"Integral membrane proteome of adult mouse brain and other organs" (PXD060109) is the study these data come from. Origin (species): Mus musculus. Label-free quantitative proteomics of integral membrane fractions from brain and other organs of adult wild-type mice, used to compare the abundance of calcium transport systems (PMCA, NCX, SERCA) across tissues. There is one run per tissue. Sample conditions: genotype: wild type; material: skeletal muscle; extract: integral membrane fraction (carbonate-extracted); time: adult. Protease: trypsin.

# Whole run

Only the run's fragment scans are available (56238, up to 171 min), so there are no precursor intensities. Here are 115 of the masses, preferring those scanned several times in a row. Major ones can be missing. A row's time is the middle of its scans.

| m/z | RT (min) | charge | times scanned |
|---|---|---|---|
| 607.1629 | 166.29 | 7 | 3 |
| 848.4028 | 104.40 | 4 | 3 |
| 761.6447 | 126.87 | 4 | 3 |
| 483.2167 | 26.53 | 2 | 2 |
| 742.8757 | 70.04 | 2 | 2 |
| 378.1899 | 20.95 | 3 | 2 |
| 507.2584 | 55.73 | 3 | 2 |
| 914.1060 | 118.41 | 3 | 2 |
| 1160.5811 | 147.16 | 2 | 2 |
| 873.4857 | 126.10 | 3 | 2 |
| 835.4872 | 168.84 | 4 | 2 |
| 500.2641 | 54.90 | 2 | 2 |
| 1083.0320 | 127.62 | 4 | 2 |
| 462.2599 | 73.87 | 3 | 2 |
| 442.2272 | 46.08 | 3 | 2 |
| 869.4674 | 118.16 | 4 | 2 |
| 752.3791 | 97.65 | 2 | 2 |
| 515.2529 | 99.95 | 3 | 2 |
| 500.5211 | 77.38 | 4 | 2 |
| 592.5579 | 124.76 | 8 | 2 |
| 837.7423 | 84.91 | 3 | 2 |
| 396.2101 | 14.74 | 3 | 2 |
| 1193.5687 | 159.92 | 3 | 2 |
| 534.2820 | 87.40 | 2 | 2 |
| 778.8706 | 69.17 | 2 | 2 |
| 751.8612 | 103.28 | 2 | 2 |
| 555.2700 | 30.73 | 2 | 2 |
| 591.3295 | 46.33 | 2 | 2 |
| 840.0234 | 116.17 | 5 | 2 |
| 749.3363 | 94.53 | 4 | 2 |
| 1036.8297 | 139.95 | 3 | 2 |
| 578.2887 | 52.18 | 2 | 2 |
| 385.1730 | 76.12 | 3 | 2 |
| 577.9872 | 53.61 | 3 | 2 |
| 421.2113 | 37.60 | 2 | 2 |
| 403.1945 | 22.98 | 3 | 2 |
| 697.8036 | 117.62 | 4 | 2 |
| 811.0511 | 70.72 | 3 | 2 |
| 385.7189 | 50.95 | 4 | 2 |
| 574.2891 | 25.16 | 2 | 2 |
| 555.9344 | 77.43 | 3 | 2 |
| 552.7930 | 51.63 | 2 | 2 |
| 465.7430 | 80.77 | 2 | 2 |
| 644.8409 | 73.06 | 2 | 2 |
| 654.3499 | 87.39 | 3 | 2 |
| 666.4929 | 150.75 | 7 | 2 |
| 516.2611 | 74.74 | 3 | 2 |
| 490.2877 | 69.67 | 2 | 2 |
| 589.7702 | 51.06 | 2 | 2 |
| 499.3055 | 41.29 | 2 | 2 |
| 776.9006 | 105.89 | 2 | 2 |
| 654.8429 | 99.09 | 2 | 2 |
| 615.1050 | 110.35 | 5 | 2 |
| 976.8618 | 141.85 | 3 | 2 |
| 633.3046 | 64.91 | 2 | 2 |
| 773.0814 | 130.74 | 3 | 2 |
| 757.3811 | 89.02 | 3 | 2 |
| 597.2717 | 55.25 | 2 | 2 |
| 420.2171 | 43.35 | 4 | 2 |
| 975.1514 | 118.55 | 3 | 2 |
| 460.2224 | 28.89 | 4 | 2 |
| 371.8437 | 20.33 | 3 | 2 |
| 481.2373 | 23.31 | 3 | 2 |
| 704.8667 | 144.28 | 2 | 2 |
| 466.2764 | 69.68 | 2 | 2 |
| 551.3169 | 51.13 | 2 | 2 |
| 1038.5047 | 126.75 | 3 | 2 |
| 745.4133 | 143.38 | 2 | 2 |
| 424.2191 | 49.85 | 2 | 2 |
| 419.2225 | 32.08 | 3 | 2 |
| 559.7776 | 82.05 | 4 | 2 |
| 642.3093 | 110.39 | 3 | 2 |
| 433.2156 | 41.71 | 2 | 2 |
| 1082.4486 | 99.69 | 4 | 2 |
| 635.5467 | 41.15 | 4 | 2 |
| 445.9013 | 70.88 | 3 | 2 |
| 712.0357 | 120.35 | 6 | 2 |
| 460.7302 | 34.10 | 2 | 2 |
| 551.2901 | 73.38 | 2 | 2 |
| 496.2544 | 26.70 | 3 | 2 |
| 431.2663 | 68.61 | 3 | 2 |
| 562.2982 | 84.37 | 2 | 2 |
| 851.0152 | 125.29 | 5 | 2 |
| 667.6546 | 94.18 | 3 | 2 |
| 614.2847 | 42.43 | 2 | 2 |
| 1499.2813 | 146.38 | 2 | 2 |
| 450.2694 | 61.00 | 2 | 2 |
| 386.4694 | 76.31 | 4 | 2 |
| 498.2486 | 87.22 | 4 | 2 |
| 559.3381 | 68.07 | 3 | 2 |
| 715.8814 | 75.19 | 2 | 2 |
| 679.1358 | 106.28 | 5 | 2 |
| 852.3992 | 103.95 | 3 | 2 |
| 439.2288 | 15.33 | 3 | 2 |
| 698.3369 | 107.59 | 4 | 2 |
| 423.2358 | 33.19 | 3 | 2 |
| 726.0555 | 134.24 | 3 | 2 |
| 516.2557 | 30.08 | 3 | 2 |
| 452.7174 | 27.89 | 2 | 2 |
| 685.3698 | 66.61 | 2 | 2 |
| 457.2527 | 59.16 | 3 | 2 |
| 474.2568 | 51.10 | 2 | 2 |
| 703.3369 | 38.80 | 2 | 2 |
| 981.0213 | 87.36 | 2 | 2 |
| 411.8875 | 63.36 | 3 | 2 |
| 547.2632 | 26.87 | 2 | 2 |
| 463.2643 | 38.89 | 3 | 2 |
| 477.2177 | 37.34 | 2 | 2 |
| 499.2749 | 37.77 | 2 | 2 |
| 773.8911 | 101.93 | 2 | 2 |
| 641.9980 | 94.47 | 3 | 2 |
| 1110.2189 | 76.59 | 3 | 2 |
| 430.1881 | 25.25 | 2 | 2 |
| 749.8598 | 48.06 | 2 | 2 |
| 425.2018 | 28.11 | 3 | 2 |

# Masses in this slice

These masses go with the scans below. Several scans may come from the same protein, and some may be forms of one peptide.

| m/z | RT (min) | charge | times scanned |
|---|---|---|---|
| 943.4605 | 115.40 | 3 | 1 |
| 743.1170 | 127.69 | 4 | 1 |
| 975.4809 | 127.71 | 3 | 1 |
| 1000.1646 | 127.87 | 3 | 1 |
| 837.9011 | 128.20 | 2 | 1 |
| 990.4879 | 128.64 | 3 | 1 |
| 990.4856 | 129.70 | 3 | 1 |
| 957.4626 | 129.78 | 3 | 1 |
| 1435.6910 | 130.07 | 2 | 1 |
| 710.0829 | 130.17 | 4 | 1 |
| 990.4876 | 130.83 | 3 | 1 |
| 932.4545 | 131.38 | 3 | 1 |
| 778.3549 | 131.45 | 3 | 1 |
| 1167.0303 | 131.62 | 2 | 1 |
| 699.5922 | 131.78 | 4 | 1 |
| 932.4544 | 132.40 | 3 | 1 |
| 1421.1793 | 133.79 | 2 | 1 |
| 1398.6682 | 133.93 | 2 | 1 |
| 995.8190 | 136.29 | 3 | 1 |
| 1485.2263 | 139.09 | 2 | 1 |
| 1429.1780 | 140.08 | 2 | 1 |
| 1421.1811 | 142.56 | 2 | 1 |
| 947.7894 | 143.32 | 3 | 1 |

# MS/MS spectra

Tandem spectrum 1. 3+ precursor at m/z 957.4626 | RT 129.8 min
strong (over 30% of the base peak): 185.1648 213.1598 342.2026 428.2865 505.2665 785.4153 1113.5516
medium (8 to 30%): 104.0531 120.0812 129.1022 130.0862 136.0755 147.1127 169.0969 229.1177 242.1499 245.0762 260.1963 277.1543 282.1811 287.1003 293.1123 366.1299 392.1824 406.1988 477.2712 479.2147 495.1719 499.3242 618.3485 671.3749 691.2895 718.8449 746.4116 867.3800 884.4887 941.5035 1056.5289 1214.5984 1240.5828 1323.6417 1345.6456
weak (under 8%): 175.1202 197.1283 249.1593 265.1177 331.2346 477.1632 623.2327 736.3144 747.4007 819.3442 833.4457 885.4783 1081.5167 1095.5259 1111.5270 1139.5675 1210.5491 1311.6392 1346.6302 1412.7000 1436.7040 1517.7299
Possible peptides:
1. IVEYLQSYDEITAMTGDGVND[+57.0215]APALK | 90%
Source protein: Sarcoplasmic/endoplasmic reticulum calcium ATPase 1 (Atp2a1, Q8R429)
Fragment ions: 104.05 = immonium M; 129.10 = y1-18; 130.09 = y1-17; 136.08 = immonium Y; 147.11 = y1; 169.10 = AP internal; 185.16 = a2; 213.16 = b2; 229.12 = VE internal; 242.15 = LQ internal; 245.08 = DE internal; 249.16 = YL-28 internal; 260.20 = y2; 265.12 = EY-28 internal; 277.15 = YL internal; 282.18 = PAL internal; 287.10 = ND[+57.0215] internal; 293.11 = EY internal; 331.23 = y3; 342.20 = b3; 366.13 = SYD internal; 392.18 = VEY internal; 406.20 = EYL internal; 428.29 = y4; 477.27 = a4; 495.17 = SYDE internal; 499.32 = y5; 505.27 = b4; 618.35 = b5; 671.37 = y6; 746.41 = b6; 785.42 = y7; 833.45 = b7; 884.49 = y8; 941.50 = y9; 1056.53 = y10; 1111.53 = b9; 1113.55 = y11; 1214.60 = y12; 1240.58 = b10; 1345.65 = y13; 1436.70 = b12-18; 1517.73 = y15

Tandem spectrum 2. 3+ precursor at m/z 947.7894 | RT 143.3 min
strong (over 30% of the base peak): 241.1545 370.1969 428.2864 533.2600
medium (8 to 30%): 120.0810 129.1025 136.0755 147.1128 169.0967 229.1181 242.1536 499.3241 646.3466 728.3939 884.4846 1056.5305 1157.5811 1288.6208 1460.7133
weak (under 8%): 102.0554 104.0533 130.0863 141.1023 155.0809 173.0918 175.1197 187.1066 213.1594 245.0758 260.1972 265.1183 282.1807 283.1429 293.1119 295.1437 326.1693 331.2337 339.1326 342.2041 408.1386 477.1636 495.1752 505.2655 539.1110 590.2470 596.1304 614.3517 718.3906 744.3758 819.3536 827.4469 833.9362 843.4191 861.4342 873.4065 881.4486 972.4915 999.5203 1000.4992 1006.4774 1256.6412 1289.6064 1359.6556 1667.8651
Against scan 1, the neutral mass is about 29.02 Da lighter. The peaks in common include scan 1's y1, y2, y3, y4 and y5.
Possible peptides:
1. [+27.9949]-IVEYLQSYDEITAMTGDGVNDAPALK | 90%
Source protein: Sarcoplasmic/endoplasmic reticulum calcium ATPase 1 (Atp2a1, Q8R429)
Fragment ions: 102.06 = immonium E; 104.05 = immonium M; 129.10 = y1-18; 130.09 = y1-17; 136.08 = immonium Y; 141.10 = AP-28 internal; 147.11 = y1; 155.08 = TA-18 internal; 169.10 = AP internal; 173.09 = TA internal; 213.16 = a2; 229.12 = VE internal; 241.15 = b2; 245.08 = DE internal; 260.20 = y2; 265.12 = EY-28 internal; 282.18 = PAL internal; 293.11 = EY internal; 331.23 = y3; 342.20 = a3; 370.20 = b3; 408.14 = YDE internal; 428.29 = y4; 495.18 = SYDE internal; 499.32 = y5; 505.27 = a4; 533.26 = b4; 614.35 = y6; 646.35 = b5; 728.39 = y7; 843.42 = b7-18; 861.43 = b7; 884.48 = y9; 1056.53 = y11; 1157.58 = y12; 1288.62 = y13; 1359.66 = y14; 1460.71 = y15

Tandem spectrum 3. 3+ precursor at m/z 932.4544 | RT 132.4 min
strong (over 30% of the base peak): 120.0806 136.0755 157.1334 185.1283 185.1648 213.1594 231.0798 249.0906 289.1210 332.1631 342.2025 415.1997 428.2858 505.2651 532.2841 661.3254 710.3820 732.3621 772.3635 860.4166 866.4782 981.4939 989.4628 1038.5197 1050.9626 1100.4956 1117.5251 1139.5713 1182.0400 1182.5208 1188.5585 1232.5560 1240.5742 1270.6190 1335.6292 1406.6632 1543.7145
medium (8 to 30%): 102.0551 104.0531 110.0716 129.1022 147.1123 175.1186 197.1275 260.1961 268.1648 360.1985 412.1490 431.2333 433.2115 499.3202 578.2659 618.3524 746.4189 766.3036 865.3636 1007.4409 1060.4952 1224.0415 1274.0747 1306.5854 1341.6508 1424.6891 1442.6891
Relative to scan 1, this peptide measures about 75.02 Da lighter. The peaks in common include scan 1's b3, b4, b5, b10, y1, y2, y4 and y5. Shifted by that mass: scan 1's y7 to 710.38, y9 to 866.48, y10 to 981.49, y11 to 1038.52, y12 to 1139.57.
Possible peptides:
1. IVEYLQSYDEITAMTGDGVND[-18.0106]APALK | 90%
Source protein: Sarcoplasmic/endoplasmic reticulum calcium ATPase 1 (Atp2a1, Q8R429)
Fragment ions: 102.06 = immonium E; 104.05 = immonium M; 129.10 = y1-18; 136.08 = immonium Y; 147.11 = y1; 185.16 = a2; 213.16 = b2; 260.20 = y2; 342.20 = b3; 428.29 = y4; 499.32 = y5; 505.27 = b4; 618.35 = b5; 710.38 = y7; 866.48 = y9; 981.49 = y10; 1038.52 = y11; 1139.57 = y12; 1240.57 = b10; 1270.62 = y13; 1335.63 = b11-18; 1341.65 = y14; 1424.69 = y15-18; 1442.69 = y15

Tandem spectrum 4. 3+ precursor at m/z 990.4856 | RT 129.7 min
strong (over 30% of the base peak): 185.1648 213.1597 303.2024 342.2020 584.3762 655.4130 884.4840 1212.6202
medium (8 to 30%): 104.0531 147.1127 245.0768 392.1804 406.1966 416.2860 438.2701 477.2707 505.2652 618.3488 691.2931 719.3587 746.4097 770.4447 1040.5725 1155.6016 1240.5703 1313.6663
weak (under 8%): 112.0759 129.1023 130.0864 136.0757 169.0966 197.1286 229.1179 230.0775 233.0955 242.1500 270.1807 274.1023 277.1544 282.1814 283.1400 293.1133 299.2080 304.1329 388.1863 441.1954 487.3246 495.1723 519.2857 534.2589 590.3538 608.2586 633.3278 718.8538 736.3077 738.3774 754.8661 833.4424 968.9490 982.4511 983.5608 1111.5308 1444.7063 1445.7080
Relative to scan 1, this peptide measures about 99.07 Da heavier. The peaks in common include that scan's b3, b4, b5, b6, b7, b9, b10 and y1. Shifted by that mass: that scan's y6 to 770.44 (y7 here), y7 to 884.48 (y8 here), y9 to 1040.57 (y10 here), y10 to 1155.60 (y11 here), y11 to 1212.62 (y12 here).
Possible peptides:
1. IVEYLQSYDEITAMTGDGVNDAPALK[+27.9949]K | 90%
Source protein: Sarcoplasmic/endoplasmic reticulum calcium ATPase 1 (Atp2a1, Q8R429)
Fragment ions: 104.05 = immonium M; 129.10 = y1-18; 130.09 = y1-17; 136.08 = immonium Y; 147.11 = y1; 169.10 = AP internal; 185.16 = a2; 213.16 = b2; 229.12 = VE internal; 230.08 = ND internal; 233.10 = MT internal; 242.15 = LQ internal; 245.08 = DE internal; 270.18 = LK[+27.9949] internal; 274.10 = TGD internal; 277.15 = YL internal; 282.18 = PAL internal; 293.11 = EY internal; 303.20 = y2; 304.13 = TAM internal; 342.20 = b3; 388.19 = EYL-18 internal; 392.18 = VEY internal; 406.20 = EYL internal; 416.29 = y3; 438.27 = PALK[+27.9949] internal; 477.27 = a4; 487.32 = y4; 495.17 = SYDE internal; 505.27 = b4; 534.26 = EYLQ internal; 584.38 = y5; 590.35 = a5; 618.35 = b5; 655.41 = y6; 746.41 = b6; 770.44 = y7; 833.44 = b7; 884.48 = y8; 1040.57 = y10; 1111.53 = b9; 1155.60 = y11; 1212.62 = y12; 1240.57 = b10; 1313.67 = y13; 1444.71 = y14; 1445.71 = y14 M+1

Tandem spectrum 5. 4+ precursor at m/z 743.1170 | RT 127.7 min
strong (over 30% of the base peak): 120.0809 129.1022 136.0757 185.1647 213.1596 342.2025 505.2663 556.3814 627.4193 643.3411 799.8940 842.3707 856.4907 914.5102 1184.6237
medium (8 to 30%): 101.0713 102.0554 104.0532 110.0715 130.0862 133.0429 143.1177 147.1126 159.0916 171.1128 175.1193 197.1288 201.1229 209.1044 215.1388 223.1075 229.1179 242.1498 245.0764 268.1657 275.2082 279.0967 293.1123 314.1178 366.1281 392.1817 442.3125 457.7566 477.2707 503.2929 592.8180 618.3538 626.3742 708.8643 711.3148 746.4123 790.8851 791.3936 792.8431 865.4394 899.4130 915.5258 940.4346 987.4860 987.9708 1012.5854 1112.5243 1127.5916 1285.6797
Same neutral mass as scan 4, at another charge, but 2 min earlier. A modification may sit on another residue here, which would move the fragments between the two sites. Shared peaks include scan 4's b2, b3, b4, b5, b6 and y1.
Possible peptides:
1. IVEYLQSYDEIT[+27.9949]AMTGDGVNDAPALKK | 80%
2. IVEYLQS[+27.9949]YDEITAMTGDGVNDAPALKK | 5%
Positional isomers that this scan does not fully resolve.
Source protein: Sarcoplasmic/endoplasmic reticulum calcium ATPase 1 (Atp2a1, Q8R429)
Fragment ions (first sequence): 101.07 = immonium Q; 102.06 = immonium E; 104.05 = immonium M; 129.10 = y1-18; 130.09 = y1-17; 136.08 = immonium Y; 147.11 = y1; 185.16 = a2; 201.12 = VE-28 internal; 213.16 = b2; 229.12 = VE internal; 242.15 = LQ internal; 245.08 = DE internal; 275.21 = y2; 279.10 = YD internal; 293.11 = EY internal; 342.20 = b3; 366.13 = SYD internal; 392.18 = VEY internal; 477.27 = a4; 505.27 = b4; 556.38 = y5; 592.82 = y12^2+; 618.35 = b5; 627.42 = y6; 643.34 = y13^2+; 708.86 = y14^2+; 746.41 = b6; 799.89 = y16-18^2+; 856.49 = y8; 865.44 = y17^2+; 987.49 = y19^2+; 1012.59 = y10; 1112.52 = y21^2+; 1127.59 = y11; 1184.62 = y12; 1285.68 = y13

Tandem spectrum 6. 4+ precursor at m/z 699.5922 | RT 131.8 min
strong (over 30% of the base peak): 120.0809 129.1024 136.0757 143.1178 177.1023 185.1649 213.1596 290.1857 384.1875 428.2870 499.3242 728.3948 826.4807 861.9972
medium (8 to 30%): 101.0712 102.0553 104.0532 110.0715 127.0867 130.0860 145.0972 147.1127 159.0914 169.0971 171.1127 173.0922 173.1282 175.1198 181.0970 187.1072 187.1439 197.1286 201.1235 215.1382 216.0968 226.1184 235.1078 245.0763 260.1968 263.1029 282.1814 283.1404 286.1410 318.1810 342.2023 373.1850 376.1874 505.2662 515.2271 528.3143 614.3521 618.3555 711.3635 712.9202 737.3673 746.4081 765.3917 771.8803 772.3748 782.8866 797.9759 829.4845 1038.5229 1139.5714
Same neutral mass as scan 3, at another charge. A modification may sit on another residue here, which would move the fragments between the two sites. Recurring here: scan 3's b4, b5, y1, y2, y4, y5, y11 and y12.
Possible peptides:
1. IVEYLQSYDEITAMTGD[-18.0106]GVNDAPALK | 80%
Source protein: Sarcoplasmic/endoplasmic reticulum calcium ATPase 1 (Atp2a1, Q8R429), if the peptide is right
Fragment ions: 101.07 = immonium Q; 102.06 = immonium E; 104.05 = immonium M; 129.10 = y1-18; 130.09 = y1-17; 136.08 = immonium Y; 147.11 = y1; 185.16 = a2; 213.16 = b2; 260.20 = y2; 282.18 = PAL internal; 342.20 = b3; 428.29 = y4; 499.32 = y5; 505.27 = b4; 614.35 = y6; 618.36 = b5; 711.36 = y7-17; 728.39 = y7; 746.41 = b6; 1038.52 = y11; 1139.57 = y12

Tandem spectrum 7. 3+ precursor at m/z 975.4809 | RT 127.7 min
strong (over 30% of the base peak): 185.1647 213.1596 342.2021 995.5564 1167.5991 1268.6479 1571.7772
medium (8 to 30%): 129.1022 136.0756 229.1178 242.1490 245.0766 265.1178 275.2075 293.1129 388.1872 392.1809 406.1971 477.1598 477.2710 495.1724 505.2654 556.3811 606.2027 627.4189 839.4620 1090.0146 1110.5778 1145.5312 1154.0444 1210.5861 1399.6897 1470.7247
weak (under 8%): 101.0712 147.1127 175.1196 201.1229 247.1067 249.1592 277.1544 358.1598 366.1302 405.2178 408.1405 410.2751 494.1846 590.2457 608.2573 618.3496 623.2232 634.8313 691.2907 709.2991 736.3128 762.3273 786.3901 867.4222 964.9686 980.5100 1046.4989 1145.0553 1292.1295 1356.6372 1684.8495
Compared with scan 4, the neutral mass is about 45.01 Da lighter. The peaks in common include scan 4's b2, b3, b4, b5 and y1. Shifted by that mass: scan 4's y8 to 839.46, y10 to 995.56, y11 to 1110.58, y12 to 1167.60, y13 to 1268.65.
Possible peptides:
1. IVEYLQSYDEITAMTGDGVN[-17.0265]DAPALKK | 70%
Source protein: Sarcoplasmic/endoplasmic reticulum calcium ATPase 1 (Atp2a1, Q8R429), if the peptide is right
Fragment ions: 101.07 = immonium Q; 129.10 = y1-18; 136.08 = immonium Y; 147.11 = y1; 185.16 = a2; 201.12 = VE-28 internal; 213.16 = b2; 229.12 = VE internal; 242.15 = LQ internal; 245.08 = DE internal; 249.16 = YL-28 internal; 265.12 = EY-28 internal; 275.21 = y2; 277.15 = YL internal; 293.11 = EY internal; 342.20 = b3; 358.16 = DEI internal; 366.13 = SYD internal; 388.19 = EYL-18 internal; 392.18 = VEY internal; 406.20 = EYL internal; 408.14 = YDE internal; 410.28 = PALK internal; 477.27 = a4; 494.18 = QSYD internal; 495.17 = SYDE internal; 505.27 = b4; 556.38 = y5; 618.35 = b5; 627.42 = y6; 634.83 = y13^2+; 786.39 = y16^2+; 839.46 = y8; 964.97 = y19^2+; 995.56 = y10; 1046.50 = y20^2+; 1090.01 = y21^2+; 1110.58 = y11; 1145.53 = y22-17^2+; 1154.04 = y22^2+; 1167.60 = y12; 1210.59 = y23^2+; 1268.65 = y13; 1356.64 = y25^2+; 1399.69 = y14; 1470.72 = y15; 1571.78 = y16; 1684.85 = y17

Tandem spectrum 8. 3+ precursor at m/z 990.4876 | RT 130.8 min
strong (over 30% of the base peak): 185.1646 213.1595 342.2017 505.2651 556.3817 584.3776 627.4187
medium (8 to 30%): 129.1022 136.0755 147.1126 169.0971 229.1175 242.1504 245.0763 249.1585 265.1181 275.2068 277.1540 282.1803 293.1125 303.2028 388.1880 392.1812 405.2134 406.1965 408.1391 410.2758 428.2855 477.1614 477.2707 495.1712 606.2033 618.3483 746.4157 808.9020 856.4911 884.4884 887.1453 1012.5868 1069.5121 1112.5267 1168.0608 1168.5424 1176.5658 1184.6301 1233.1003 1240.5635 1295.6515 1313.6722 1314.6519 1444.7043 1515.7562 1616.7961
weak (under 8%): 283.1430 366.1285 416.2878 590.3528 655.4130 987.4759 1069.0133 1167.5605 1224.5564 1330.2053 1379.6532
The same precursor as scan 4. A modification may sit on another residue here, which would move the fragments between the two sites. Shared peaks include that scan's b3, b4, b5, b6, b10, y1, y13 and y14.
Possible peptides:
1. IVEYLQSYDEITAMT[+27.9949]GDGVNDAPALKK | 90%
Source protein: Sarcoplasmic/endoplasmic reticulum calcium ATPase 1 (Atp2a1, Q8R429)
Fragment ions: 129.10 = y1-18; 136.08 = immonium Y; 147.11 = y1; 169.10 = AP internal; 185.16 = a2; 213.16 = b2; 229.12 = VE internal; 242.15 = LQ internal; 245.08 = DE internal; 249.16 = YL-28 internal; 265.12 = EY-28 internal; 275.21 = y2; 277.15 = YL internal; 282.18 = PAL internal; 293.11 = EY internal; 342.20 = b3; 366.13 = SYD internal; 388.19 = EYL-18 internal; 392.18 = VEY internal; 405.21 = YLQ internal; 406.20 = EYL internal; 408.14 = YDE internal; 410.28 = PALK internal; 477.27 = a4; 495.17 = SYDE internal; 505.27 = b4; 556.38 = y5; 590.35 = a5; 618.35 = b5; 627.42 = y6; 746.42 = b6; 808.90 = y16^2+; 856.49 = y8; 987.48 = y19^2+; 1012.59 = y10; 1069.01 = y20^2+; 1069.51 = y20^2+ M+1; 1112.53 = y21^2+; 1167.56 = y22-18^2+; 1168.06 = y22-17^2+; 1176.57 = y22^2+; 1184.63 = y12; 1233.10 = y23^2+; 1240.56 = b10; 1295.65 = y13-18; 1313.67 = y13; 1444.70 = y14; 1515.76 = y15; 1616.80 = y16

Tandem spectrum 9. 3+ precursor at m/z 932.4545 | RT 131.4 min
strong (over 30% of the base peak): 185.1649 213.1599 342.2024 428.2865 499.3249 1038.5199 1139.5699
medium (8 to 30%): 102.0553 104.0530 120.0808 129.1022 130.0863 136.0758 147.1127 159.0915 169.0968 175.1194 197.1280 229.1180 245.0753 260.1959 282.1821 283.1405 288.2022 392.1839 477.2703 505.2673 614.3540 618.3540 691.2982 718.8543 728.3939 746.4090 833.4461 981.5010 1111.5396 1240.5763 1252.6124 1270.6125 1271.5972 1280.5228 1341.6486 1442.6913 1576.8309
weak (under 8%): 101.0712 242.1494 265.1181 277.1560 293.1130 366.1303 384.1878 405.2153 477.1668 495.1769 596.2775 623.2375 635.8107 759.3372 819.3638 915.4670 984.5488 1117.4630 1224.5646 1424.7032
Same precursor as scan 3. A modification may sit on another residue here, which would move the fragments between the two sites. Shared peaks include that scan's y4, y5, y10, y11, y12, y13, y14 and y15.
Possible peptides:
1. IVEYLQSYDEITAMTGD[-18.0106]GVNDAPALK | 85%
Source protein: Sarcoplasmic/endoplasmic reticulum calcium ATPase 1 (Atp2a1, Q8R429)
Fragment ions: 101.07 = immonium Q; 102.06 = immonium E; 104.05 = immonium M; 129.10 = y1-18; 130.09 = y1-17; 136.08 = immonium Y; 147.11 = y1; 169.10 = AP internal; 185.16 = a2; 213.16 = b2; 229.12 = VE internal; 242.15 = LQ internal; 245.08 = DE internal; 260.20 = y2; 265.12 = EY-28 internal; 277.16 = YL internal; 282.18 = PAL internal; 293.11 = EY internal; 342.20 = b3; 366.13 = SYD internal; 392.18 = VEY internal; 405.22 = YLQ internal; 428.29 = y4; 477.27 = a4; 499.32 = y5; 505.27 = b4; 614.35 = y6; 618.35 = b5; 635.81 = y13^2+; 728.39 = y7; 746.41 = b6; 833.45 = b7; 981.50 = y10; 1038.52 = y11; 1111.54 = b9; 1139.57 = y12; 1240.58 = b10; 1252.61 = y13-18; 1270.61 = y13; 1341.65 = y14; 1442.69 = y15

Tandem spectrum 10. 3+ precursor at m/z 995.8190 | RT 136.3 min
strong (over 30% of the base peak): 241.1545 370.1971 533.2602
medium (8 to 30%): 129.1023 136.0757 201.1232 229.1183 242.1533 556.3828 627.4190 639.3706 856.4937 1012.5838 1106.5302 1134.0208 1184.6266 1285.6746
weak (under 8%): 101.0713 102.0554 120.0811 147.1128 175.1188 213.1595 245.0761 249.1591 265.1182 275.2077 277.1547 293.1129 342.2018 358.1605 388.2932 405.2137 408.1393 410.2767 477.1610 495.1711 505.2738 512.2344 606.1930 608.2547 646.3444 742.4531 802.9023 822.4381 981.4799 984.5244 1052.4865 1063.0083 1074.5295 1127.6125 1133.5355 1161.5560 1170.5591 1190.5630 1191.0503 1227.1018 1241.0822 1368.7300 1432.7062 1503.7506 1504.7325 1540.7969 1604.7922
Relative to scan 8, the neutral mass is about 15.99 Da heavier. Shared peaks include scan 8's y1, y2, y5, y6, y8, y10 and y12.
Possible peptides:
1. [+27.9949]-IVEYLQSYDEITAM[+15.9949]TGDGVNDAPALKK | 90%
Source protein: Sarcoplasmic/endoplasmic reticulum calcium ATPase 1 (Atp2a1, Q8R429)
Fragment ions: 101.07 = immonium Q; 102.06 = immonium E; 129.10 = y1-18; 136.08 = immonium Y; 147.11 = y1; 201.12 = VE-28 internal; 213.16 = a2; 229.12 = VE internal; 241.15 = b2; 245.08 = DE internal; 249.16 = YL-28 internal; 265.12 = EY-28 internal; 275.21 = y2; 277.15 = YL internal; 293.11 = EY internal; 342.20 = a3; 358.16 = DEI internal; 370.20 = b3; 388.29 = y3; 405.21 = YLQ internal; 408.14 = YDE internal; 410.28 = PALK internal; 495.17 = SYDE internal; 533.26 = b4; 556.38 = y5; 627.42 = y6; 646.34 = b5; 742.45 = y7; 802.90 = y16^2+; 856.49 = y8; 981.48 = y19^2+; 1012.58 = y10; 1063.01 = y20^2+; 1074.53 = y21-64^2+; 1106.53 = y21^2+; 1127.61 = y11; 1161.56 = y22-18^2+; 1170.56 = y22^2+; 1184.63 = y12; 1227.10 = y23^2+; 1285.67 = y13; 1432.71 = y14; 1503.75 = y15; 1540.80 = y16-64; 1604.79 = y16

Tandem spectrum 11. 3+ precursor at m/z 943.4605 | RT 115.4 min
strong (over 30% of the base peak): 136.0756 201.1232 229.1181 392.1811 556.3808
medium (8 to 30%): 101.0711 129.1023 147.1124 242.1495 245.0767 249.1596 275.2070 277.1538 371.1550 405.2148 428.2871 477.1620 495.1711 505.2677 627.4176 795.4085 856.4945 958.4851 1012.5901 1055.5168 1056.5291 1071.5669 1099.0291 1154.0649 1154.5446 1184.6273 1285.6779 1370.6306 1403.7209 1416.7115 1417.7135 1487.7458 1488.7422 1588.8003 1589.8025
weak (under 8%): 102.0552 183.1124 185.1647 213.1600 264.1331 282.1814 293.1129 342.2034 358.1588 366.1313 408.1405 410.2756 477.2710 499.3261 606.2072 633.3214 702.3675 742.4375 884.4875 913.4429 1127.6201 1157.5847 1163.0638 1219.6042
Against scan 8, the neutral mass is about 141.08 Da lighter. Shared peaks include scan 8's y1, y2, y5, y6, y8 and y12.
Possible peptides:
1. VEYLQSYDEITAMTGDGVNDAPALKK | 99%
Source protein: Sarcoplasmic/endoplasmic reticulum calcium ATPase 1 (Atp2a1, Q8R429)
Fragment ions: 101.07 = immonium Q; 102.06 = immonium E; 129.10 = y1-18; 136.08 = immonium Y; 147.11 = y1; 201.12 = a2; 229.12 = b2; 242.15 = LQ internal; 245.08 = DE internal; 249.16 = YL-28 internal; 275.21 = y2; 277.15 = YL internal; 282.18 = PAL internal; 293.11 = EY internal; 358.16 = DEI internal; 366.13 = SYD internal; 392.18 = b3; 405.21 = YLQ internal; 408.14 = YDE internal; 410.28 = PALK internal; 477.27 = a4; 495.17 = SYDE internal; 505.27 = b4; 556.38 = y5; 627.42 = y6; 633.32 = b5; 742.44 = y7; 856.49 = y8; 1184.63 = y12; 1285.68 = y13; 1416.71 = y14; 1417.71 = y14 M+1; 1487.75 = y15; 1488.74 = y15 M+1; 1588.80 = y16; 1589.80 = y16 M+1

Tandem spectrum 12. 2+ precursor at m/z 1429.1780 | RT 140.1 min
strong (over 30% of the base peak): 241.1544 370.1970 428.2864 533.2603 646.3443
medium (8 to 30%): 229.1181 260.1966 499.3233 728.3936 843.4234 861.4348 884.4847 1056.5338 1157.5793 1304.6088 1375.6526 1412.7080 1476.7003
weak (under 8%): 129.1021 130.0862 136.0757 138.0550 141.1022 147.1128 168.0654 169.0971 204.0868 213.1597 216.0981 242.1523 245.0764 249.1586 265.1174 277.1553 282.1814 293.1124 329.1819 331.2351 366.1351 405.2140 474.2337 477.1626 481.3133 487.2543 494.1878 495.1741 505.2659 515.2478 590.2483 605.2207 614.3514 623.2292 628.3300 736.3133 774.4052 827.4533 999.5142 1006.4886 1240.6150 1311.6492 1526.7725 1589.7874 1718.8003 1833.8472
Relative to scan 2, this peptide measures about 16.00 Da heavier. Shared peaks include scan 2's y3, y4, y5, y6, y7, y9, y11 and y12. Moved by the same mass: scan 2's y13 to 1304.61, y14 to 1375.65, y15 to 1476.70.
Possible peptides:
1. [+27.9949]-IVEYLQSYDEITAM[+15.9949]TGDGVNDAPALK | 90%
Source protein: Sarcoplasmic/endoplasmic reticulum calcium ATPase 1 (Atp2a1, Q8R429)
Fragment ions: 129.10 = y1-18; 130.09 = y1-17; 136.08 = immonium Y; 141.10 = AP-28 internal; 147.11 = y1; 169.10 = AP internal; 213.16 = a2; 216.10 = QS internal; 229.12 = VE internal; 241.15 = b2; 245.08 = DE internal; 249.16 = YL-28 internal; 260.20 = y2; 265.12 = EY-28 internal; 277.16 = YL internal; 282.18 = PAL internal; 293.11 = EY internal; 329.18 = LQS internal; 331.24 = y3; 370.20 = b3; 405.21 = YLQ internal; 428.29 = y4; 494.19 = QSYD internal; 495.17 = SYDE internal; 499.32 = y5; 505.27 = a4; 515.25 = b4-18; 533.26 = b4; 614.35 = y6; 628.33 = b5-18; 646.34 = b5; 728.39 = y7; 774.41 = b6; 843.42 = b7-18; 861.43 = b7; 884.48 = y9; 999.51 = y10; 1006.49 = b8-18; 1056.53 = y11; 1157.58 = y12; 1240.62 = y13-64; 1304.61 = y13; 1311.65 = y14-64; 1375.65 = y14; 1412.71 = y15-64; 1476.70 = y15; 1589.79 = y16; 1833.85 = y18

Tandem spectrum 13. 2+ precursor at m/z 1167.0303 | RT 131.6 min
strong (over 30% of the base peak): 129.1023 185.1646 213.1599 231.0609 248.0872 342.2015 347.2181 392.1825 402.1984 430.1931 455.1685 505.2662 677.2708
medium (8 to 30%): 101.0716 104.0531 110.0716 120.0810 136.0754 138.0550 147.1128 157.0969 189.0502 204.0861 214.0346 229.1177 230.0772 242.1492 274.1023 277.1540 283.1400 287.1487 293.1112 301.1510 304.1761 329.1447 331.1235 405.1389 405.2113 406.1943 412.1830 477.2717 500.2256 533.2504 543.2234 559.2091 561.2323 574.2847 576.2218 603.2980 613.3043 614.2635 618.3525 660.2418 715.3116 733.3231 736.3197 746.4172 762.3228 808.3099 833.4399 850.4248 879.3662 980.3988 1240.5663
Compared with scan 1, the neutral mass is about 537.32 Da lighter. The peaks in common include scan 1's b2, b3, b4, b5, b6, b7 and b10. Moved by the same mass: that scan's y11 to 576.22 (y6 here), y12 to 677.27 (y7 here), y13 to 808.31 (y8 here), y15 to 980.40 (y10 here).
Possible peptides:
1. IVEYLQSYDEITAMTGDGVND | 99%
Source protein: Sarcoplasmic/endoplasmic reticulum calcium ATPase 1 (Atp2a1, Q8R429)
Fragment ions: 101.07 = immonium Q; 104.05 = immonium M; 129.10 = GV-28 internal; 136.08 = immonium Y; 157.10 = GV internal; 185.16 = a2; 213.16 = b2; 229.12 = VE internal; 230.08 = y2-18; 231.06 = y2-17; 242.15 = LQ internal; 248.09 = y2; 274.10 = TGD internal; 277.15 = YL internal; 293.11 = EY internal; 329.14 = y3-18; 331.12 = TGDG internal; 342.20 = b3; 392.18 = VEY internal; 405.21 = YLQ internal; 406.19 = EYL internal; 477.27 = a4; 505.27 = b4; 559.21 = y6-17; 576.22 = y6; 618.35 = b5; 660.24 = y7-17; 677.27 = y7; 746.42 = b6; 808.31 = y8; 833.44 = b7; 879.37 = y9; 980.40 = y10; 1240.57 = b10

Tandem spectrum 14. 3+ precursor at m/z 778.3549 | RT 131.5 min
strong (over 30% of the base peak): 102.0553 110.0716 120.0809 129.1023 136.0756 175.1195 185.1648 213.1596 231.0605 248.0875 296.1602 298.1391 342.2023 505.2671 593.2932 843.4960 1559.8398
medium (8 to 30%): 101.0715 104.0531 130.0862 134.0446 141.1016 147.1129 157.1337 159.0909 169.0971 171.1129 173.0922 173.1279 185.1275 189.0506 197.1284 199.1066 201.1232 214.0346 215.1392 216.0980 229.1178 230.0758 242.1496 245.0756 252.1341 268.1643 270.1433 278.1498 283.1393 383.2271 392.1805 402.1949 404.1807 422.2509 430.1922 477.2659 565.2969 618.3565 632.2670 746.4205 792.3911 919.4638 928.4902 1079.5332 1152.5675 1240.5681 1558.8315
The same neutral mass as scan 13, in a different charge state and at about the same time. The peaks in common include that scan's b2, b3, b4, b5, b6, b10 and y2.
Possible peptides:
1. IVEYLQSYDEITAMTGDGVND | 90%
Source protein: Sarcoplasmic/endoplasmic reticulum calcium ATPase 1 (Atp2a1, Q8R429)
Fragment ions: 101.07 = immonium Q; 102.06 = immonium E; 104.05 = immonium M; 134.04 = y1; 136.08 = immonium Y; 185.16 = a2; 213.16 = b2; 230.08 = y2-18; 231.06 = y2-17; 248.09 = y2; 342.20 = b3; 392.18 = VEY internal; 404.18 = y4; 505.27 = b4; 618.36 = b5; 746.42 = b6; 1240.57 = b10

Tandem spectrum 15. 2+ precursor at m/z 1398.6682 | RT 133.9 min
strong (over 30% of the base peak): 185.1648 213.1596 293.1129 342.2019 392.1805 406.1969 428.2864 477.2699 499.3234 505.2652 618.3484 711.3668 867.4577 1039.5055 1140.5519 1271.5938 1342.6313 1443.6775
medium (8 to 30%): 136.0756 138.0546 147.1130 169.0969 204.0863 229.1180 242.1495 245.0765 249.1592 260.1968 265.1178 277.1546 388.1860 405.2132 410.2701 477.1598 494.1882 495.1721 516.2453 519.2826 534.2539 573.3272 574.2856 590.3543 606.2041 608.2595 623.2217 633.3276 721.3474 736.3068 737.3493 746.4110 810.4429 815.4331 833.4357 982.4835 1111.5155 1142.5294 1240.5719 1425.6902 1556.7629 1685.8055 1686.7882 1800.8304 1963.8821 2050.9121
Relative to scan 1, this peptide measures about 74.04 Da lighter. The peaks in common include that scan's b5, b6, b7, b10, y1, y2, y4 and y5. Moved by the same mass: scan 1's y7 to 711.37, y8 to 810.44, y9 to 867.46, y10 to 982.48, y11 to 1039.51.
Possible peptides:
1. IVEYLQSYDEITAMTGDGVN[-17.0265]DAPALK | 75%
Source protein: Sarcoplasmic/endoplasmic reticulum calcium ATPase 1 (Atp2a1, Q8R429), if the peptide is right
Fragment ions: 136.08 = immonium Y; 147.11 = y1; 169.10 = AP internal; 185.16 = a2; 213.16 = b2; 229.12 = VE internal; 242.15 = LQ internal; 245.08 = DE internal; 249.16 = YL-28 internal; 260.20 = y2; 265.12 = EY-28 internal; 277.15 = YL internal; 293.11 = EY internal; 342.20 = b3; 388.19 = EYL-18 internal; 392.18 = VEY internal; 405.21 = YLQ internal; 406.20 = EYL internal; 428.29 = y4; 477.27 = a4; 494.19 = QSYD internal; 495.17 = SYDE internal; 499.32 = y5; 505.27 = b4; 534.25 = EYLQ internal; 590.35 = a5; 618.35 = b5; 711.37 = y7; 746.41 = b6; 810.44 = y8; 815.43 = b7-18; 833.44 = b7; 867.46 = y9; 982.48 = y10; 1039.51 = y11; 1140.55 = y12; 1240.57 = b10; 1271.59 = y13; 1342.63 = y14; 1443.68 = y15; 1556.76 = y16; 1685.81 = y17; 1800.83 = y18; 1963.88 = y19; 2050.91 = y20

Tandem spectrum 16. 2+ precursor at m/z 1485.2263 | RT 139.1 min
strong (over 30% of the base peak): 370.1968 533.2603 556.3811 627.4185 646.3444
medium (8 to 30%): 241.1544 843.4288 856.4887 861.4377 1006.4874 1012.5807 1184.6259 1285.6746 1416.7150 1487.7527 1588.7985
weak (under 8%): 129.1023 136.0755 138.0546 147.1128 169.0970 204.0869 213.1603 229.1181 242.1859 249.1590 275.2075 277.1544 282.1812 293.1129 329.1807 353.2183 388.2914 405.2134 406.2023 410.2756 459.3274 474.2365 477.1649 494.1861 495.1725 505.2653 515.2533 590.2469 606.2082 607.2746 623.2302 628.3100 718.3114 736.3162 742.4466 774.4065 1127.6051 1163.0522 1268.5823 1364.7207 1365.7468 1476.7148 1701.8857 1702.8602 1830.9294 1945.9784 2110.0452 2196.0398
Same neutral mass as scan 8, in a different charge state, but 8 min later. A modification may sit on another residue here, which would move the fragments between the two sites. The peaks in common include that scan's y1, y2, y5, y6, y8, y10 and y12.
Possible peptides:
1. [+27.9949]-IVEYLQSYDEITAMTGDGVNDAPALKK | 90%
Source protein: Sarcoplasmic/endoplasmic reticulum calcium ATPase 1 (Atp2a1, Q8R429)
Fragment ions: 129.10 = y1-18; 136.08 = immonium Y; 147.11 = y1; 169.10 = AP internal; 213.16 = a2; 229.12 = VE internal; 241.15 = b2; 242.19 = LK internal; 249.16 = YL-28 internal; 275.21 = y2; 277.15 = YL internal; 282.18 = PAL internal; 293.11 = EY internal; 329.18 = LQS internal; 353.22 = APAL internal; 370.20 = b3; 388.29 = y3; 405.21 = YLQ internal; 410.28 = PALK internal; 459.33 = y4; 494.19 = QSYD internal; 495.17 = SYDE internal; 505.27 = a4; 515.25 = b4-18; 533.26 = b4; 556.38 = y5; 627.42 = y6; 646.34 = b5; 742.45 = y7; 774.41 = b6; 843.43 = b7-18; 856.49 = y8; 861.44 = b7; 1006.49 = b8-18; 1012.58 = y10; 1127.61 = y11; 1184.63 = y12; 1285.67 = y13; 1416.72 = y14; 1476.71 = precursor-17^2+; 1487.75 = y15; 1588.80 = y16; 1701.89 = y17; 1830.93 = y18; 2196.04 = y21

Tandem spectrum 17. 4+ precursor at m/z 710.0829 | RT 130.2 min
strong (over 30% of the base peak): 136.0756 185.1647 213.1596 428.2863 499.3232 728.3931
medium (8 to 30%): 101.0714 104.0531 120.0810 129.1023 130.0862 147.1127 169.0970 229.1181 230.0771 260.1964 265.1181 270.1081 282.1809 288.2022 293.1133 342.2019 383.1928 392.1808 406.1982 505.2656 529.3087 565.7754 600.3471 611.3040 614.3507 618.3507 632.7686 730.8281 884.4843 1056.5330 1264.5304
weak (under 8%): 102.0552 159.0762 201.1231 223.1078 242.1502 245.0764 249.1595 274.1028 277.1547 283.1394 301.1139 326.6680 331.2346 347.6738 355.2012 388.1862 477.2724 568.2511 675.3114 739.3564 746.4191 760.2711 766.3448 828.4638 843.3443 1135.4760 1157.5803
Against scan 1, this peptide measures about 33.06 Da lighter. The peaks in common include that scan's b3, b4, b5, y1, y2, y3, y4 and y5.
Possible peptides:
1. IVEYLQSYDEITAMTGDGVNDAPALK plus an aluminium ion in place of three protons (+23.958 Da), site not determined | 90%
Source protein: Sarcoplasmic/endoplasmic reticulum calcium ATPase 1 (Atp2a1, Q8R429)
Fragment ions: 101.07 = immonium Q; 102.06 = immonium E; 104.05 = immonium M; 129.10 = y1-18; 130.09 = y1-17; 136.08 = immonium Y; 147.11 = y1; 159.08 = TG internal; 169.10 = AP internal; 185.16 = a2; 201.12 = VE-28 internal; 213.16 = b2; 229.12 = VE internal; 230.08 = ND internal; 242.15 = LQ internal; 249.16 = YL-28 internal; 260.20 = y2; 265.12 = EY-28 internal; 274.10 = TGD internal; 277.15 = YL internal; 282.18 = PAL internal; 293.11 = EY internal; 301.11 = NDA internal; 331.23 = y3; 342.20 = b3; 388.19 = EYL-18 internal; 392.18 = VEY internal; 406.20 = EYL internal; 428.29 = y4; 477.27 = a4; 499.32 = y5; 505.27 = b4; 614.35 = y6; 618.35 = b5; 728.39 = y7; 884.48 = y9; 1056.53 = y11; 1157.58 = y12; 1264.53 = b10

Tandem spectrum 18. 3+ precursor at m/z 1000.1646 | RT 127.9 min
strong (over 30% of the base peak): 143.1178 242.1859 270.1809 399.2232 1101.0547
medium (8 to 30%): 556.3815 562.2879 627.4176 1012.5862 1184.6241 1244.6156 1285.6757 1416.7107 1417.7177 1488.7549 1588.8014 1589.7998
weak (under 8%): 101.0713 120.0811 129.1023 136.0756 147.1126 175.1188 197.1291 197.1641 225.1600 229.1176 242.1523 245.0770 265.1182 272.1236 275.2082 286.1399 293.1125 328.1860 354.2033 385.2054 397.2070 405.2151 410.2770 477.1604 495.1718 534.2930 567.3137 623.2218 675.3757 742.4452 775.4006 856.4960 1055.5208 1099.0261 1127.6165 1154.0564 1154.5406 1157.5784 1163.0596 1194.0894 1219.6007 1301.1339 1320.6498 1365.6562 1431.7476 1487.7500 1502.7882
Compared with scan 8, the neutral mass is about 29.03 Da heavier. Recurring here: scan 8's y1, y2, y5, y6, y8, y10 and y12.
Possible peptides:
1. [+57.0215]-IVEYLQSYDEITAMTGDGVNDAPALKK | 75%
Source protein: Sarcoplasmic/endoplasmic reticulum calcium ATPase 1 (Atp2a1, Q8R429), if the peptide is right
Fragment ions: 101.07 = immonium Q; 129.10 = y1-18; 136.08 = immonium Y; 143.12 = a1; 147.11 = y1; 229.12 = VE internal; 242.19 = a2; 245.08 = DE internal; 265.12 = EY-28 internal; 270.18 = b2; 272.12 = DGV internal; 275.21 = y2; 293.11 = EY internal; 399.22 = b3; 405.22 = YLQ internal; 410.28 = PALK internal; 495.17 = SYDE internal; 534.29 = a4; 556.38 = y5; 562.29 = b4; 627.42 = y6; 675.38 = b5; 742.45 = y7; 856.50 = y8; 1012.59 = y10; 1127.62 = y11; 1184.62 = y12; 1285.68 = y13; 1416.71 = y14; 1417.72 = y14 M+1; 1487.75 = y15; 1488.75 = y15 M+1; 1588.80 = y16; 1589.80 = y16 M+1

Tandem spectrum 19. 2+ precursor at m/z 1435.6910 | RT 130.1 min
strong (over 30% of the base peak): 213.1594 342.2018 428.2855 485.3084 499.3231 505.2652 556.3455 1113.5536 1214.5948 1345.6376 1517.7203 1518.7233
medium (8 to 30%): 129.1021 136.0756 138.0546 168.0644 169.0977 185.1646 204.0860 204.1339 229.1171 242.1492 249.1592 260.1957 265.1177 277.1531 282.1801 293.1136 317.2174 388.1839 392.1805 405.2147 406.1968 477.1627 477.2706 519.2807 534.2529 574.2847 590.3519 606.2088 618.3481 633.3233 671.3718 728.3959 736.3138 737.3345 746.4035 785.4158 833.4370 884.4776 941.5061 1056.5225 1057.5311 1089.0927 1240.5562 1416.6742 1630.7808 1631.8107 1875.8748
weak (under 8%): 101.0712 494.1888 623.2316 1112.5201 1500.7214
Same neutral mass as scan 1, at another charge and at about the same time. A modification may sit on another residue here, which would move the fragments between the two sites. Recurring here: scan 1's y7, y8, y9, y10, y11, y12, y13 and y15.
Possible peptides:
1. IVEYLQSYDEITAMTGDGVNDAPALK[+57.0215] | 50%
2. IVEYLQSYDEITAMTGDGVND[+57.0215]APALK | 20%
Positional isomers that this scan does not fully resolve.
Source protein: Sarcoplasmic/endoplasmic reticulum calcium ATPase 1 (Atp2a1, Q8R429), if the peptide is right
Fragment ions (first sequence): 101.07 = immonium Q; 136.08 = immonium Y; 169.10 = AP internal; 185.16 = a2; 204.13 = y1; 213.16 = b2; 229.12 = VE internal; 242.15 = LQ internal; 249.16 = YL-28 internal; 265.12 = EY-28 internal; 277.15 = YL internal; 282.18 = PAL internal; 293.11 = EY internal; 317.22 = y2; 342.20 = b3; 388.18 = EYL-18 internal; 392.18 = VEY internal; 405.21 = YLQ internal; 406.20 = EYL internal; 477.27 = a4; 485.31 = y4; 494.19 = QSYD internal; 505.27 = b4; 534.25 = EYLQ internal; 556.35 = y5; 590.35 = a5; 618.35 = b5; 671.37 = y6; 728.40 = b6-18; 746.40 = b6; 785.42 = y7; 833.44 = b7; 884.48 = y8; 941.51 = y9; 1056.52 = y10; 1057.53 = y10 M+1; 1113.55 = y11; 1214.59 = y12; 1240.56 = b10; 1345.64 = y13; 1416.67 = y14; 1517.72 = y15; 1518.72 = y15 M+1

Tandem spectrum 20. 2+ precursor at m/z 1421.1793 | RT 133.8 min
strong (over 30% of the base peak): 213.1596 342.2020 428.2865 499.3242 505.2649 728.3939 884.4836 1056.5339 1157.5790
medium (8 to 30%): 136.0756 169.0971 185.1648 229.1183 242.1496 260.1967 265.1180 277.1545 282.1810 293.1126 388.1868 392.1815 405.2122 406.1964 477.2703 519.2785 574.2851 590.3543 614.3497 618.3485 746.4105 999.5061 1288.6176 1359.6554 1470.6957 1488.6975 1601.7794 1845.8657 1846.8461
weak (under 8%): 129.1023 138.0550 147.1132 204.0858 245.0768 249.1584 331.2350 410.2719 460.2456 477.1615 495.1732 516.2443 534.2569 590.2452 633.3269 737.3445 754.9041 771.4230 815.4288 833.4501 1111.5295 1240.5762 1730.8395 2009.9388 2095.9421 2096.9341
Same neutral mass as scan 2, in a different charge state, but 10 min earlier. A modification may sit on another residue here, which would move the fragments between the two sites. Recurring here: scan 2's y5, y6, y7, y9, y11, y12, y13 and y14.
Possible peptides:
1. IVEYLQSYDEIT[+27.9949]AMTGDGVNDAPALK | 90%
Source protein: Sarcoplasmic/endoplasmic reticulum calcium ATPase 1 (Atp2a1, Q8R429)
Fragment ions: 129.10 = y1-18; 136.08 = immonium Y; 147.11 = y1; 169.10 = AP internal; 185.16 = a2; 213.16 = b2; 229.12 = VE internal; 242.15 = LQ internal; 245.08 = DE internal; 249.16 = YL-28 internal; 260.20 = y2; 265.12 = EY-28 internal; 277.15 = YL internal; 282.18 = PAL internal; 293.11 = EY internal; 331.24 = y3; 342.20 = b3; 388.19 = EYL-18 internal; 392.18 = VEY internal; 405.21 = YLQ internal; 406.20 = EYL internal; 428.29 = y4; 477.27 = a4; 495.17 = SYDE internal; 499.32 = y5; 505.26 = b4; 534.26 = EYLQ internal; 590.35 = a5; 614.35 = y6; 618.35 = b5; 728.39 = y7; 746.41 = b6; 815.43 = b7-18; 884.48 = y9; 999.51 = y10; 1056.53 = y11; 1111.53 = b9; 1157.58 = y12; 1240.58 = b10; 1288.62 = y13; 1359.66 = y14; 1470.70 = y15-18; 1488.70 = y15; 1601.78 = y16; 1730.84 = y17; 1845.87 = y18; 2095.94 = y20; 2096.93 = b19-17

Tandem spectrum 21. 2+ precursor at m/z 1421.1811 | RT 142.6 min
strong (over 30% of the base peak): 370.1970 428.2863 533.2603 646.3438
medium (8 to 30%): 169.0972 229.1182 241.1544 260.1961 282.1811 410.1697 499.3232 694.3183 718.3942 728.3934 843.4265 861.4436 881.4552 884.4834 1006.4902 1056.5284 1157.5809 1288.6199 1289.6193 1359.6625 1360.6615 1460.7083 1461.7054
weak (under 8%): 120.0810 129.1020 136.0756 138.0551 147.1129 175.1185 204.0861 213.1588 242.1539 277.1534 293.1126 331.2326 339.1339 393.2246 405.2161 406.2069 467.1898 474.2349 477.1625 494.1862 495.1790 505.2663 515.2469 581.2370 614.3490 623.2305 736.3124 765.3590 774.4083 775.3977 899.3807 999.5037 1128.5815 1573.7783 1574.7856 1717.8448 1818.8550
The same neutral mass as scan 2, at another charge. Recurring here: that scan's y6, y7, y9, y11, y12, y13, y14 and y15.
Possible peptides:
1. [+27.9949]-IVEYLQSYDEITAMTGDGVNDAPALK | 90%
Source protein: Sarcoplasmic/endoplasmic reticulum calcium ATPase 1 (Atp2a1, Q8R429)
Fragment ions: 129.10 = y1-18; 136.08 = immonium Y; 147.11 = y1; 169.10 = AP internal; 213.16 = a2; 229.12 = VE internal; 241.15 = b2; 260.20 = y2; 277.15 = YL internal; 282.18 = PAL internal; 293.11 = EY internal; 331.23 = y3; 370.20 = b3; 405.22 = YLQ internal; 428.29 = y4; 494.19 = QSYD internal; 499.32 = y5; 505.27 = a4; 515.25 = b4-18; 533.26 = b4; 614.35 = y6; 646.34 = b5; 728.39 = y7; 774.41 = b6; 843.43 = b7-18; 861.44 = b7; 884.48 = y9; 999.50 = y10; 1006.49 = b8-18; 1056.53 = y11; 1157.58 = y12; 1288.62 = y13; 1289.62 = y13 M+1; 1359.66 = y14; 1360.66 = y14 M+1; 1460.71 = y15; 1461.71 = y15 M+1; 1573.78 = y16; 1574.79 = y16 M+1

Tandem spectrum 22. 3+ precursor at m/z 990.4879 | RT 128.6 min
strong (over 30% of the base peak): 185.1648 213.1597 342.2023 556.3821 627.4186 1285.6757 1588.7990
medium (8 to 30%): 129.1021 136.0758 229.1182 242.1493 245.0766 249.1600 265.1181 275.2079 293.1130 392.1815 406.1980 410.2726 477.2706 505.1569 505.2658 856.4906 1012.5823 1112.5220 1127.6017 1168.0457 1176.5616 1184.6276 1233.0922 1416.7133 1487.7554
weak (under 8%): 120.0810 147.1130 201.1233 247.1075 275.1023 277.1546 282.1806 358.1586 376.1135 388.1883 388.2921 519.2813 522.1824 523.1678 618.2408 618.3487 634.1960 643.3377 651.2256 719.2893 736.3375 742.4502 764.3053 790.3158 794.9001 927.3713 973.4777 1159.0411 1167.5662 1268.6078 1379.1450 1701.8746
Same precursor as scan 8, but 2 min earlier. A modification may sit on another residue here, which would move the fragments between the two sites. Recurring here: that scan's y5, y6, y8, y10, y12, y21^2+, y22^2+ and y23^2+.
Possible peptides:
1. IVEYLQS[+27.9949]YDEITAMTGDGVNDAPALKK | 85%
Source protein: Sarcoplasmic/endoplasmic reticulum calcium ATPase 1 (Atp2a1, Q8R429)
Fragment ions: 129.10 = y1-18; 136.08 = immonium Y; 147.11 = y1; 185.16 = a2; 201.12 = VE-28 internal; 213.16 = b2; 229.12 = VE internal; 242.15 = LQ internal; 245.08 = DE internal; 249.16 = YL-28 internal; 265.12 = EY-28 internal; 275.10 = EY-18 internal; 275.21 = y2; 277.15 = YL internal; 282.18 = PAL internal; 293.11 = EY internal; 342.20 = b3; 358.16 = DEI internal; 388.19 = EYL-18 internal; 388.29 = y3; 392.18 = VEY internal; 406.20 = EYL internal; 477.27 = a4; 505.27 = b4; 522.18 = QS[+27.9949]YD internal; 523.17 = S[+27.9949]YDE internal; 556.38 = y5; 618.35 = b5; 627.42 = y6; 643.34 = y13^2+; 742.45 = y7; 794.90 = y16^2+; 856.49 = y8; 973.48 = y19^2+; 1012.58 = y10; 1112.52 = y21^2+; 1127.60 = y11; 1168.05 = y22-17^2+; 1176.56 = y22^2+; 1184.63 = y12; 1233.09 = y23^2+; 1285.68 = y13; 1379.15 = y25^2+; 1416.71 = y14; 1487.76 = y15; 1588.80 = y16; 1701.87 = y17

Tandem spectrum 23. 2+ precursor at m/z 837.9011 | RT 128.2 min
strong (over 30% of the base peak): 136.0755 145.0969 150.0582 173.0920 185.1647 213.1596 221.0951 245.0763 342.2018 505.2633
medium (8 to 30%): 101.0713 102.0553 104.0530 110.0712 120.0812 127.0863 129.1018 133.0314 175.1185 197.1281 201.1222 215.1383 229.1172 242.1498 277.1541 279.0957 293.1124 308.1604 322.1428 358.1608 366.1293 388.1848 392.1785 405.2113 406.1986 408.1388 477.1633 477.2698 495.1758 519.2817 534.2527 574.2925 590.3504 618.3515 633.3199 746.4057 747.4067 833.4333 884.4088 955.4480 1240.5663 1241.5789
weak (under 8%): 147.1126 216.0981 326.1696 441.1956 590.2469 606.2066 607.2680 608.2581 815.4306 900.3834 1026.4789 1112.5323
Against scan 14, the neutral mass is about 658.26 Da lighter. Shared peaks include that scan's b2, b3, b4, b5, b6 and b10.
Possible peptides:
1. IVEYLQSYDEITAM | 99%
Source protein: Sarcoplasmic/endoplasmic reticulum calcium ATPase 1 (Atp2a1, Q8R429)
Fragment ions: 101.07 = immonium Q; 102.06 = immonium E; 104.05 = immonium M; 136.08 = immonium Y; 145.10 = TA-28 internal; 150.06 = y1; 173.09 = TA internal; 185.16 = a2; 197.13 = IT-18 internal; 201.12 = VE-28 internal; 213.16 = b2; 215.14 = IT internal; 216.10 = QS internal; 221.10 = y2; 229.12 = VE internal; 242.15 = LQ internal; 245.08 = DE internal; 277.15 = YL internal; 279.10 = YD internal; 293.11 = EY internal; 322.14 = y3; 342.20 = b3; 358.16 = DEI internal; 366.13 = SYD internal; 388.18 = EYL-18 internal; 392.18 = VEY internal; 405.21 = YLQ internal; 406.20 = EYL internal; 408.14 = YDE internal; 477.27 = a4; 505.26 = b4; 534.25 = EYLQ internal; 590.35 = a5; 618.35 = b5; 746.41 = b6; 815.43 = b7-18; 833.43 = b7; 1240.57 = b10; 1241.58 = b10 M+1

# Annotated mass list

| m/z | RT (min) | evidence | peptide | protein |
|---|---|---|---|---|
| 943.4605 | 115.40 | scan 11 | VEYLQSYDEITAMTGDGVNDAPALKK | Atp2a1 |
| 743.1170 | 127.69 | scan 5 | IVEYLQSYDEIT[+27.9949]AMTGDGVNDAPALKK (site uncertain) | Atp2a1 |
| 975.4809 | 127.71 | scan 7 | IVEYLQSYDEITAMTGDGVN[-17.0265]DAPALKK (uncertain) | Atp2a1, if the peptide is right |
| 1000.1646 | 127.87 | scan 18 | [+57.0215]-IVEYLQSYDEITAMTGDGVNDAPALKK (uncertain) | Atp2a1, if the peptide is right |
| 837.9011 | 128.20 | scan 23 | IVEYLQSYDEITAM | Atp2a1 |
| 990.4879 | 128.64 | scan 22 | IVEYLQS[+27.9949]YDEITAMTGDGVNDAPALKK | Atp2a1 |
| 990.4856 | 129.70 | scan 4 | IVEYLQSYDEITAMTGDGVNDAPALK[+27.9949]K | Atp2a1 |
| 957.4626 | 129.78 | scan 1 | IVEYLQSYDEITAMTGDGVND[+57.0215]APALK | Atp2a1 |
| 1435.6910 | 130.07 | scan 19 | IVEYLQSYDEITAMTGDGVNDAPALK[+57.0215] (uncertain) | Atp2a1, if the peptide is right |
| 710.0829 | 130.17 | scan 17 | IVEYLQSYDEITAMTGDGVNDAPALK with an aluminium ion in place of three protons (+23.958 Da) (unlocalised) | Atp2a1 |
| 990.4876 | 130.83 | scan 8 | IVEYLQSYDEITAMT[+27.9949]GDGVNDAPALKK | Atp2a1 |
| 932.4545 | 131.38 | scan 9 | IVEYLQSYDEITAMTGD[-18.0106]GVNDAPALK | Atp2a1 |
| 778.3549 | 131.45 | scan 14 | IVEYLQSYDEITAMTGDGVND | Atp2a1 |
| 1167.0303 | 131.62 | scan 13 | IVEYLQSYDEITAMTGDGVND | Atp2a1 |
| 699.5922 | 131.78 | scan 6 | IVEYLQSYDEITAMTGD[-18.0106]GVNDAPALK (uncertain) | Atp2a1, if the peptide is right |
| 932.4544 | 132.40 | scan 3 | IVEYLQSYDEITAMTGDGVND[-18.0106]APALK | Atp2a1 |
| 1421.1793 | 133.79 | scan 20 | IVEYLQSYDEIT[+27.9949]AMTGDGVNDAPALK | Atp2a1 |
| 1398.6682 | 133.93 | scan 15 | IVEYLQSYDEITAMTGDGVN[-17.0265]DAPALK (uncertain) | Atp2a1, if the peptide is right |
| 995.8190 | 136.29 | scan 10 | [+27.9949]-IVEYLQSYDEITAM[+15.9949]TGDGVNDAPALKK | Atp2a1 |
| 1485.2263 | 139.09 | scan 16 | [+27.9949]-IVEYLQSYDEITAMTGDGVNDAPALKK | Atp2a1 |
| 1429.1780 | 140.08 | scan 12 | [+27.9949]-IVEYLQSYDEITAM[+15.9949]TGDGVNDAPALK | Atp2a1 |
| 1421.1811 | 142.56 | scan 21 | [+27.9949]-IVEYLQSYDEITAMTGDGVNDAPALK | Atp2a1 |
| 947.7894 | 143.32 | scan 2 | [+27.9949]-IVEYLQSYDEITAMTGDGVNDAPALK | Atp2a1 |

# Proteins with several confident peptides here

- Scans 1, 2, 3, 4, 5, 8, 9, 10, 11, 12, 13, 14, 16, 17, 20, 21, 22 and 23: 5 peptides of Sarcoplasmic/endoplasmic reticulum calcium ATPase 1 (Atp2a1, Q8R429). These scans cover residues 687-713 of its 994 residues. Scans 6, 7, 15, 18 and 19 may belong here too.